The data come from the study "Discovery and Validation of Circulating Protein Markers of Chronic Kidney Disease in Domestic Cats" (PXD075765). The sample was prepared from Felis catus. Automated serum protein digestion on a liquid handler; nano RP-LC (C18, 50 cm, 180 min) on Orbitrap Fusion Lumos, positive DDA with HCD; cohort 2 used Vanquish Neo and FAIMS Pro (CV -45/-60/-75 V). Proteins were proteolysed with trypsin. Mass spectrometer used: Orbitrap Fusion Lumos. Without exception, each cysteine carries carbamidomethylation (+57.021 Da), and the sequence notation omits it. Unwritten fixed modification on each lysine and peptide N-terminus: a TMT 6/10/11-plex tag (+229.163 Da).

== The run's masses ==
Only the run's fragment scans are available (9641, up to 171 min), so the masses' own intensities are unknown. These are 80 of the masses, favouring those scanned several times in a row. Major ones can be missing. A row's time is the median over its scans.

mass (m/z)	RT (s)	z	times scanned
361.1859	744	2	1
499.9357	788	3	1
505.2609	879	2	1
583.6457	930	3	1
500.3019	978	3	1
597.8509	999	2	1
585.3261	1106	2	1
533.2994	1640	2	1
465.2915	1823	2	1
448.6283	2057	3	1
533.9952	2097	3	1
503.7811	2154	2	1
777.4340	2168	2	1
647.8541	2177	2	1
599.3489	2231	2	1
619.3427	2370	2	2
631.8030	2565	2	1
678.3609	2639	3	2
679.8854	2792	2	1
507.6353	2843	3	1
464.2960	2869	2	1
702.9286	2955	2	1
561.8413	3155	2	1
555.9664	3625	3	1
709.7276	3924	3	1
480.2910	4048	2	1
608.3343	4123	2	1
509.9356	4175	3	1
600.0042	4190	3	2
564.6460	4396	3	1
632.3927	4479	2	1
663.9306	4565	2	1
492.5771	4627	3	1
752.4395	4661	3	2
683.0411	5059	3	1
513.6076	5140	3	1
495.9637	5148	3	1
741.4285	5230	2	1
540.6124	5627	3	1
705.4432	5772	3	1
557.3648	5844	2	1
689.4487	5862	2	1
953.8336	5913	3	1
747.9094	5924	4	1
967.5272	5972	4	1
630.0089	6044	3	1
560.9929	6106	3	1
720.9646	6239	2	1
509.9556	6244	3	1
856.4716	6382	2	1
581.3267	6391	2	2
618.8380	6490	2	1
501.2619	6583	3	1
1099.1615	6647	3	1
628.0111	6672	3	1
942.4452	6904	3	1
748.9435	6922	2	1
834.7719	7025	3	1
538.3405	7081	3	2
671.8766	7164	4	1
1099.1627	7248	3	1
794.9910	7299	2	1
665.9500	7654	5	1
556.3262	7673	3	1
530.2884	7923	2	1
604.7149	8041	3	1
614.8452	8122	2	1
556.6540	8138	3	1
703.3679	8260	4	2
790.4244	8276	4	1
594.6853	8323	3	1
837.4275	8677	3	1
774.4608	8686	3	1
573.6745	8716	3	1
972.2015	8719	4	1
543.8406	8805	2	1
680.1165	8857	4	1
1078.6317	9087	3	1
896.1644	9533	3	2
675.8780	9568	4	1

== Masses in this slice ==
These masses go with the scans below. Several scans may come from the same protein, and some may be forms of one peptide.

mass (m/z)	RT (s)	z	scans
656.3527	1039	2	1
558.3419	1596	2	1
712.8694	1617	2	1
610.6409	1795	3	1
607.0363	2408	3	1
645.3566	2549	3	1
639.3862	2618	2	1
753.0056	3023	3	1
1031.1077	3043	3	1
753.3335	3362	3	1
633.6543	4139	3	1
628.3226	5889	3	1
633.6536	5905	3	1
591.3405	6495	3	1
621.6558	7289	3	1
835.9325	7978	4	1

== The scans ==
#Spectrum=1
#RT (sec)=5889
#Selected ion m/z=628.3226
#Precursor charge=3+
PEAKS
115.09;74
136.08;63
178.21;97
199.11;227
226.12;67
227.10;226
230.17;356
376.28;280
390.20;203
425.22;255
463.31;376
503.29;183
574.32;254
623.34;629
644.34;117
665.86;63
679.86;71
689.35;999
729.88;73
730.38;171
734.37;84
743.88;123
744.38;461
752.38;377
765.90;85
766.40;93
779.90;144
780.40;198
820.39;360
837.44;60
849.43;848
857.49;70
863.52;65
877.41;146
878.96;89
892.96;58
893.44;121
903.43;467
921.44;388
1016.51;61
Candidates, best first:
- CLADMTLPECSK (confidence 0.99)
Protein: Albumin domain-containing protein (AFM, A0ABI7XHI1)
Explained peaks: 376.28 = y1 | 463.31 = y2 | 623.34 = y3 | 752.38 = y4 | 849.43 = y5 | 425.22 = y5++ | 390.20 = b1 | 503.29 = b2 | 574.32 = b3 | 689.35 = b4 | 820.39 = b5 | 921.44 = b6 | 734.37 = y4-H2O | 903.43 = b6-H2O | 1016.51 = b7-H2O | 893.44 = a6 | 199.11 = int PE-CO | 227.10 = int PE | 230.17 = cleaved tag

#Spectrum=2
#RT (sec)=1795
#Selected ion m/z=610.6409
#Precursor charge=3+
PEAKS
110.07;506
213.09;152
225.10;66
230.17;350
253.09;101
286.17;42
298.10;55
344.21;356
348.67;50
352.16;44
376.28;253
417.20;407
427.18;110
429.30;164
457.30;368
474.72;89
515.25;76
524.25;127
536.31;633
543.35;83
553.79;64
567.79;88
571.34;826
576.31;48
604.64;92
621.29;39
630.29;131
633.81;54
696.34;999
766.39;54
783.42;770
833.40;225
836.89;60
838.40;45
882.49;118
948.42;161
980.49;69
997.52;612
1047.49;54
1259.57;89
Candidates, best first:
- NINPDVDHCCK (confidence 0.99)
Protein: Albumin domain-containing protein (AFM, A0ABI7XHI1)
Explained peaks: 376.28 = y1 | 536.31 = y2 | 696.34 = y3 | 348.67 = y3++ | 833.40 = y4 | 417.20 = y4++ | 948.42 = y5 | 474.72 = y5++ | 1047.49 = y6 | 524.25 = y6++ | 1259.57 = y8 | 630.29 = y8++ | 344.21 = b1 | 457.30 = b2 | 571.34 = b3 | 783.42 = b5 | 882.49 = b6 | 997.52 = b7 | 567.79 = b8++ | 515.25 = y6-H2O++ | 621.29 = y8-H2O++ | 766.39 = b5-NH3 | 980.49 = b7-NH3 | 429.30 = a2 | 543.35 = a3 | 604.64 = precursor-H2O+++ | 213.09 = int PD | 225.10 = int DH-CO | 253.09 = int DH | 298.10 = int HC | 352.16 = int VDH | 427.18 = int PDVD | 110.07 = immonium H | 230.17 = cleaved tag

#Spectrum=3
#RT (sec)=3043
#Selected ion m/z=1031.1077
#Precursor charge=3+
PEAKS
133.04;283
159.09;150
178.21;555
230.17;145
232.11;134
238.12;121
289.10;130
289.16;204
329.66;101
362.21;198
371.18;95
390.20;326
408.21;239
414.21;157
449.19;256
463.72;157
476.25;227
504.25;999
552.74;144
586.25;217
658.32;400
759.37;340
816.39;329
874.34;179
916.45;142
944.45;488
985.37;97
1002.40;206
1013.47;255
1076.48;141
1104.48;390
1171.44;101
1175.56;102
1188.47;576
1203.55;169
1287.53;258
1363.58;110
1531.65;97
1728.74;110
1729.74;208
Candidates, best first:
- CNPGTGQCVCPTGWVGEQCQHCGGR (confidence 0.99)
Protein: Attractin (ATRN, A0ABI7Y719)
Explained peaks: 289.16 = y3 | 449.19 = y4 | 586.25 = y5 | 874.34 = y7 | 1002.40 = y8 | 1188.47 = y10 | 1287.53 = y11 | 1728.74 = y15 | 390.20 = b1 | 504.25 = b2 | 658.32 = b4 | 759.37 = b5 | 816.39 = b6 | 944.45 = b7 | 1104.48 = b8 | 1203.55 = b9 | 1363.58 = b10 | 985.37 = y8-NH3 | 1171.44 = y10-NH3 | 362.21 = a1 | 476.25 = a2 | 916.45 = a7 | 1076.48 = a8 | 1175.56 = a9 | 289.10 = int QC | 133.04 = immonium C(cam) | 159.09 = immonium W | 230.17 = cleaved tag | 1729.74 = y15 iso1

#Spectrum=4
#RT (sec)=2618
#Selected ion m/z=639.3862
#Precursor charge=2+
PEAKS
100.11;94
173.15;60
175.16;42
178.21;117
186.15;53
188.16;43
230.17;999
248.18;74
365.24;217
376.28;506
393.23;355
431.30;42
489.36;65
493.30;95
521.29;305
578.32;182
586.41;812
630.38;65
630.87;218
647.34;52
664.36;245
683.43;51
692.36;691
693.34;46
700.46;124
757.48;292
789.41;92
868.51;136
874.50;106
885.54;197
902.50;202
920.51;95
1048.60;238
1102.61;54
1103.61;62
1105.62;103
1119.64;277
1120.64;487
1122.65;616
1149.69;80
Candidates, best first:
- YQGNPLK (confidence 0.99)
Protein: Attractin (ATRN, A0ABI7Y719)
Explained peaks: 376.28 = y1 | 489.36 = y2 | 586.41 = y3 | 700.46 = y4 | 757.48 = y5 | 885.54 = y6 | 393.23 = b1 | 521.29 = b2 | 578.32 = b3 | 692.36 = b4 | 789.41 = b5 | 902.50 = b6 | 683.43 = y4-NH3 | 868.51 = y6-NH3 | 365.24 = a1 | 493.30 = a2 | 664.36 = a4 | 874.50 = a6 | 630.38 = precursor-H2O++ | 630.87 = precursor-NH3++ | 230.17 = cleaved tag

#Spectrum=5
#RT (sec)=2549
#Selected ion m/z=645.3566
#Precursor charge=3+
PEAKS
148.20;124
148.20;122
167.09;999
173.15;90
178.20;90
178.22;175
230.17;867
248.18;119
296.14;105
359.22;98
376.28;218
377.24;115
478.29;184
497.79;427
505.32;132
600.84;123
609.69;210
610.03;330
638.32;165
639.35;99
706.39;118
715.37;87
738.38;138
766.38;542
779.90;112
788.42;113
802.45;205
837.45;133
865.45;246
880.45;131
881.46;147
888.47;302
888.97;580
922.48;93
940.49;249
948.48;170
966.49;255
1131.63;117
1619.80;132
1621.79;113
Candidates, best first:
- EYKDSFSNEK (confidence 0.98)
Protein: Attractin (ATRN, A0ABI7Y719)
Explained peaks: 376.28 = y1 | 505.32 = y2 | 706.39 = y4 | 940.49 = y6 | 788.42 = y9++ | 359.22 = b1 | 497.79 = b4++ | 715.37 = b8++ | 779.90 = b9++ | 922.48 = y6-H2O | 639.35 = precursor-H2O+++ | 230.17 = cleaved tag

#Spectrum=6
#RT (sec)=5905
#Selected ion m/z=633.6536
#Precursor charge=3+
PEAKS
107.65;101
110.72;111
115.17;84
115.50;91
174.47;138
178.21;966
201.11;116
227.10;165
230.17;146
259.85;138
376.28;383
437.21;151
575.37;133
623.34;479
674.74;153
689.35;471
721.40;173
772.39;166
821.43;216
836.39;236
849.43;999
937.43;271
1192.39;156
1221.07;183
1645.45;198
Relative to scan 1, this peptide measures about 15.99 Da heavier. Recurring here: that scan's b4, y1, y3 and y5. Shifted by that mass: that scan's b5 to 836.39, b6 to 937.43.
Candidates, best first:
- CLADM[+15.9949]TLPECSK (confidence 0.99)
Protein: Albumin domain-containing protein (AFM, A0ABI7XHI1)
Explained peaks: 376.28 = y1 | 623.34 = y3 | 849.43 = y5 | 689.35 = b4 | 836.39 = b5 | 937.43 = b6 | 772.39 = b5-CH4SO | 227.10 = int PE | 230.17 = cleaved tag

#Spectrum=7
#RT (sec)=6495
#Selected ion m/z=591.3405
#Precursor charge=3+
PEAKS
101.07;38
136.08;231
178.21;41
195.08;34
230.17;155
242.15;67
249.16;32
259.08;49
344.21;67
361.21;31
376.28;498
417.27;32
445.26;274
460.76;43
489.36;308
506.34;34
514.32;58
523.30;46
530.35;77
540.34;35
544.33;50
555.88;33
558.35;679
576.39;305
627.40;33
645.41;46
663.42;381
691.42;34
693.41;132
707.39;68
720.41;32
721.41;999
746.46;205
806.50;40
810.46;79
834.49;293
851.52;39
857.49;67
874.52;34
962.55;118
Candidates, best first:
- NTLYLQM[+15.9949]SSLK (confidence 0.99)
Explained peaks: 376.28 = y1 | 489.36 = y2 | 576.39 = y3 | 663.42 = y4 | 810.46 = y5 | 344.21 = b1 | 445.26 = b2 | 558.35 = b3 | 721.41 = b4 | 834.49 = b5 | 962.55 = b6 | 645.41 = y4-H2O | 746.46 = y5-CH4SO | 874.52 = y6-CH4SO | 460.76 = y6-H2O++ | 540.34 = b3-H2O | 417.27 = a2 | 530.35 = a3 | 693.41 = a4 | 806.50 = a5 | 242.15 = int LQ | 101.07 = immonium Q | 136.08 = immonium Y | 230.17 = cleaved tag

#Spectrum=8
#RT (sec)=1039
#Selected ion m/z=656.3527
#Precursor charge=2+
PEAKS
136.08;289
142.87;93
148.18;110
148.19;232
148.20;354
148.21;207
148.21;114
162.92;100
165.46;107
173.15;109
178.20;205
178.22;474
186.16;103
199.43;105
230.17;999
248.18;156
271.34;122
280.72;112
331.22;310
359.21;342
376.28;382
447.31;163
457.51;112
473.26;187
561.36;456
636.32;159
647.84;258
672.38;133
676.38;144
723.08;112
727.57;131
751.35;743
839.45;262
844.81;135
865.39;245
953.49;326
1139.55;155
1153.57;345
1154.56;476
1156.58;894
Candidates, best first:
- ENYDNAK (confidence 0.99)
Protein: Attractin (ATRN, A0ABI7Y719)
Explained peaks: 376.28 = y1 | 447.31 = y2 | 561.36 = y3 | 676.38 = y4 | 839.45 = y5 | 953.49 = y6 | 359.21 = b1 | 473.26 = b2 | 636.32 = b3 | 751.35 = b4 | 865.39 = b5 | 331.22 = a1 | 647.84 = precursor-NH3++ | 136.08 = immonium Y | 230.17 = cleaved tag

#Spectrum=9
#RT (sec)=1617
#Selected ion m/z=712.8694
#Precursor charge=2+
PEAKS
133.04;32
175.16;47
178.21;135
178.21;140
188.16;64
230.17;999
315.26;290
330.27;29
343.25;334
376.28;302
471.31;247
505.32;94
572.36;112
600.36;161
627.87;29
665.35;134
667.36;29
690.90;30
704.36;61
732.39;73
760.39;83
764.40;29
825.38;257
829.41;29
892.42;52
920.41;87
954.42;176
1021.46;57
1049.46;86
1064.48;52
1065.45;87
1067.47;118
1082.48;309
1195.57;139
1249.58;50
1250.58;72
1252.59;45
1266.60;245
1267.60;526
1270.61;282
Candidates, best first:
- IQECCEK (confidence 0.99)
Protein: Albumin domain-containing protein (AFM, A0ABI7XHI1)
Explained peaks: 376.28 = y1 | 505.32 = y2 | 665.35 = y3 | 825.38 = y4 | 954.42 = y5 | 1082.48 = y6 | 343.25 = b1 | 471.31 = b2 | 600.36 = b3 | 760.39 = b4 | 920.41 = b5 | 1049.46 = b6 | 1064.48 = y6-H2O | 1065.45 = y6-NH3 | 315.26 = a1 | 572.36 = a3 | 732.39 = a4 | 892.42 = a5 | 1021.46 = a6 | 704.36 = precursor-NH3++ | 133.04 = immonium C(cam) | 230.17 = cleaved tag

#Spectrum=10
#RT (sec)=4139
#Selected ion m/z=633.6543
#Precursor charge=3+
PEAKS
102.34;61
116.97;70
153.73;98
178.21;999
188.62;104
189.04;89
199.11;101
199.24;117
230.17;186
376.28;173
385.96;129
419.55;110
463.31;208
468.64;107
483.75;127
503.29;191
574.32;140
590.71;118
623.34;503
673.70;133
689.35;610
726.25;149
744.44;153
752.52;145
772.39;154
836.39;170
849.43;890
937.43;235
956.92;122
The same precursor as scan 6, but 29 min earlier. The peaks in common include scan 6's b4, b5, b6, y1, y3 and y5.
Candidates, best first:
- CLADM[+15.9949]TLPECSK (confidence 0.99)
Protein: Albumin domain-containing protein (AFM, A0ABI7XHI1)
Explained peaks: 376.28 = y1 | 463.31 = y2 | 623.34 = y3 | 849.43 = y5 | 503.29 = b2 | 574.32 = b3 | 689.35 = b4 | 836.39 = b5 | 937.43 = b6 | 772.39 = b5-CH4SO | 230.17 = cleaved tag

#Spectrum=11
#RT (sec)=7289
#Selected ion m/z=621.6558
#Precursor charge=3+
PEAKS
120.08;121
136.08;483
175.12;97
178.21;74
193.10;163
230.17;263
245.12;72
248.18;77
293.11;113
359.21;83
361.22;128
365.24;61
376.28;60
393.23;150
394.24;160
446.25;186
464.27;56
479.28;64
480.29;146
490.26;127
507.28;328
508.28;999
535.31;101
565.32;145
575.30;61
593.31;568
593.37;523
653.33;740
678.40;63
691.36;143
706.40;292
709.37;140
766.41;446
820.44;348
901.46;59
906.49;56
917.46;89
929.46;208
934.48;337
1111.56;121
Candidates, best first:
- ESFLNNYIYEVSR (confidence 0.99)
Protein: Albumin domain-containing protein (AFM, A0ABI7XHI1)
Explained peaks: 175.12 = y1 | 361.22 = y3 | 490.26 = y4 | 653.33 = y5 | 766.41 = y6 | 359.21 = b1 | 446.25 = b2 | 593.31 = b3 | 706.40 = b4 | 820.44 = b5 | 934.48 = b6 | 245.12 = y2-NH3 | 575.30 = b3-H2O | 917.46 = b6-NH3 | 565.32 = a3 | 678.40 = a4 | 906.49 = a6 | 293.11 = int YE | 120.08 = immonium F | 136.08 = immonium Y | 230.17 = cleaved tag

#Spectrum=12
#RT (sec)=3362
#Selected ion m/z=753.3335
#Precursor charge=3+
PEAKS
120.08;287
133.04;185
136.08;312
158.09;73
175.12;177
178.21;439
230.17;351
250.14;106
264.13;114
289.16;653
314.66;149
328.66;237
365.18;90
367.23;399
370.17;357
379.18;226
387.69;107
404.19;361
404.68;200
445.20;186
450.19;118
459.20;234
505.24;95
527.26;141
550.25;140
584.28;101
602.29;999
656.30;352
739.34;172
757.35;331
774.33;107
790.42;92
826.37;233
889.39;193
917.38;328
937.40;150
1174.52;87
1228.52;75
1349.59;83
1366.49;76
Candidates, best first:
- HCETCISGFYGDPTN[+0.9840]GGR (confidence 0.99)
Protein: Attractin (ATRN, A0ABI7Y719)
Explained peaks: 175.12 = y1 | 289.16 = y3 | 404.19 = y4 | 505.24 = y5 | 602.29 = y6 | 774.33 = y8 | 937.40 = y9 | 1228.52 = y12 | 367.23 = b1 | 527.26 = b2 | 264.13 = b2++ | 656.30 = b3 | 328.66 = b3++ | 757.35 = b4 | 379.18 = b4++ | 917.38 = b5 | 459.20 = b5++ | 1174.52 = b8 | 158.09 = y1-NH3 | 584.28 = y6-H2O | 739.34 = b4-H2O | 370.17 = b4-H2O++ | 450.19 = b5-H2O++ | 550.25 = b7-H2O++ | 889.39 = a5 | 120.08 = immonium F | 133.04 = immonium C(cam) | 136.08 = immonium Y | 230.17 = cleaved tag

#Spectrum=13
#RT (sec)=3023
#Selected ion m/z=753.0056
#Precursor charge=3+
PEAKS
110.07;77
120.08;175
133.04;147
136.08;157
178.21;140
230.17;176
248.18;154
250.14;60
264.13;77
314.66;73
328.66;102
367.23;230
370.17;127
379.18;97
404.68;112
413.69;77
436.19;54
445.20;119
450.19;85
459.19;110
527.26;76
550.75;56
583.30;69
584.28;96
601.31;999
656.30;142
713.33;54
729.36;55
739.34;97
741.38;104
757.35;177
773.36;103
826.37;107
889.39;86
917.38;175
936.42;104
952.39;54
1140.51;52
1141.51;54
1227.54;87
Compared with scan 12, this peptide measures about 0.98 Da lighter. The peaks in common include that scan's b2, b2++, b3, b3++, b4, b4++, b5 and b5++. Moved by the same mass: scan 12's y6 to 601.31, y8 to 773.36, y9 to 936.42, y12 to 1227.54.
Candidates, best first:
- HCETCISGFYGDPTNGGR (confidence 0.99)
Protein: Attractin (ATRN, A0ABI7Y719)
Explained peaks: 601.31 = y6 | 773.36 = y8 | 936.42 = y9 | 1140.51 = y11 | 1227.54 = y12 | 367.23 = b1 | 527.26 = b2 | 264.13 = b2++ | 656.30 = b3 | 328.66 = b3++ | 757.35 = b4 | 379.18 = b4++ | 917.38 = b5 | 459.19 = b5++ | 583.30 = y6-H2O | 584.28 = y6-NH3 | 739.34 = b4-H2O | 370.17 = b4-H2O++ | 450.19 = b5-H2O++ | 729.36 = a4 | 889.39 = a5 | 110.07 = immonium H | 120.08 = immonium F | 133.04 = immonium C(cam) | 136.08 = immonium Y | 230.17 = cleaved tag | 1141.51 = y11 iso1

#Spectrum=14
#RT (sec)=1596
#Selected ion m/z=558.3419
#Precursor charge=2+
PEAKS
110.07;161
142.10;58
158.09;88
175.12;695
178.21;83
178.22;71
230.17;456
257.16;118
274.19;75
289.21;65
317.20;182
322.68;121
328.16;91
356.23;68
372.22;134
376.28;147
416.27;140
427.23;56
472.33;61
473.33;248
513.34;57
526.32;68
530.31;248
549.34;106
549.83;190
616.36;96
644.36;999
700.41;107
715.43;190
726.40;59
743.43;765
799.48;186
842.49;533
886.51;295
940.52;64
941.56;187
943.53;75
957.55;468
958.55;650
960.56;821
Candidates, best first:
- SVNNVVVR (confidence 0.99)
Protein: Attractin (ATRN, A0ABI7Y719)
Explained peaks: 175.12 = y1 | 274.19 = y2 | 472.33 = y4 | 700.41 = y6 | 799.48 = y7 | 317.20 = b1 | 416.27 = b2 | 530.31 = b3 | 644.36 = b4 | 743.43 = b5 | 842.49 = b6 | 941.56 = b7 | 158.09 = y1-NH3 | 257.16 = y2-NH3 | 356.23 = y3-NH3 | 726.40 = b5-NH3 | 289.21 = a1 | 616.36 = a4 | 715.43 = a5 | 549.34 = precursor-H2O++ | 549.83 = precursor-NH3++ | 328.16 = int VNN | 427.23 = int VNNV | 230.17 = cleaved tag

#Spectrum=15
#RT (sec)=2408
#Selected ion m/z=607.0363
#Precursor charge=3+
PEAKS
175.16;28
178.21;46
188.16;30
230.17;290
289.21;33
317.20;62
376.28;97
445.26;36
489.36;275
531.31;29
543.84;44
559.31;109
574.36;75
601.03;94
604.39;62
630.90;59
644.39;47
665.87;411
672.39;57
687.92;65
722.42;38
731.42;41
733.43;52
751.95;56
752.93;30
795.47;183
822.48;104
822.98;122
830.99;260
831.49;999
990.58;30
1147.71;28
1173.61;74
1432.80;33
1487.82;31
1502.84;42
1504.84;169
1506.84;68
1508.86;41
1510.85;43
Candidates, best first:
- SQNLGKEDLK (confidence 0.99)
Protein: Albumin domain-containing protein (AFM, A0ABI7XHI1)
Explained peaks: 376.28 = y1 | 489.36 = y2 | 604.39 = y3 | 733.43 = y4 | 1147.71 = y6 | 574.36 = y6++ | 630.90 = y7++ | 687.92 = y8++ | 751.95 = y9++ | 317.20 = b1 | 445.26 = b2 | 559.31 = b3 | 672.39 = b4 | 543.84 = b6++ | 665.87 = b8++ | 722.42 = b9++ | 289.21 = a1 | 531.31 = a3 | 644.39 = a4 | 601.03 = precursor-H2O+++ | 230.17 = cleaved tag

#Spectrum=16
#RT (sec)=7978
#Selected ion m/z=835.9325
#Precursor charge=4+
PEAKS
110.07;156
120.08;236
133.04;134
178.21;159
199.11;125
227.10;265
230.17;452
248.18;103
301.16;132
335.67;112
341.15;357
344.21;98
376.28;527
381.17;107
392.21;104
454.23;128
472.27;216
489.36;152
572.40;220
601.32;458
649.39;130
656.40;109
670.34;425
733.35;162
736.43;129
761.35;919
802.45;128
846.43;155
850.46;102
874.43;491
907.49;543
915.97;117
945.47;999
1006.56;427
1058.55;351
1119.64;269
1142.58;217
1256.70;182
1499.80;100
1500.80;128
Candidates, best first:
- NQECIALPENICGIGWHLVGNSCLK (confidence 0.99)
Protein: Attractin (ATRN, A0ABI7Y719)
Explained peaks: 376.28 = y1 | 489.36 = y2 | 649.39 = y3 | 736.43 = y4 | 850.46 = y5 | 907.49 = y6 | 1006.56 = y7 | 1119.64 = y8 | 1256.70 = y9 | 1499.80 = y11 | 344.21 = b1 | 472.27 = b2 | 601.32 = b3 | 761.35 = b4 | 874.43 = b5 | 945.47 = b6 | 1058.55 = b7 | 733.35 = a4 | 846.43 = a5 | 199.11 = int PE-CO | 227.10 = int PE | 341.15 = int PEN | 454.23 = int LPEN | 110.07 = immonium H | 133.04 = immonium C(cam) | 230.17 = cleaved tag | 1500.80 = y11 iso1

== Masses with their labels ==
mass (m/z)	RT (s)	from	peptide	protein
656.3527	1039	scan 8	ENYDNAK	ATRN
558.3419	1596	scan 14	SVNNVVVR	ATRN
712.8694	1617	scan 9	IQECCEK	AFM
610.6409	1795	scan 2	NINPDVDHCCK	AFM
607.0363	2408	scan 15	SQNLGKEDLK	AFM
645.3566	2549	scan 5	EYKDSFSNEK	ATRN
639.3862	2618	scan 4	YQGNPLK	ATRN
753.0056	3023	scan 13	HCETCISGFYGDPTNGGR	ATRN
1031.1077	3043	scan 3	CNPGTGQCVCPTGWVGEQCQHCGGR	ATRN
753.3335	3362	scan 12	HCETCISGFYGDPTN[+0.9840]GGR	ATRN
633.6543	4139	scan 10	CLADM[+15.9949]TLPECSK	AFM
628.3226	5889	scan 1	CLADMTLPECSK	AFM
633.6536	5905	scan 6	CLADM[+15.9949]TLPECSK	AFM
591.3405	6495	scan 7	NTLYLQM[+15.9949]SSLK	-
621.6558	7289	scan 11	ESFLNNYIYEVSR	AFM
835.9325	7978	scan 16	NQECIALPENICGIGWHLVGNSCLK	ATRN

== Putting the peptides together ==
- Scans 1, 2, 6, 9, 10, 11 and 15: 5 peptides of Albumin domain-containing protein (AFM, A0ABI7XHI1). These scans cover residues 77-88, 156-168, 299-305, 419-428 and 490-500 of its 601 residues.
- Scans 3, 4, 5, 8, 12, 13, 14 and 16: 7 peptides of Attractin (ATRN, A0ABI7Y719). These scans cover residues 100-124, 374-381, 766-790, 796-802, 1077-1094, 1135-1141 and 1222-1231 of its 1418 residues.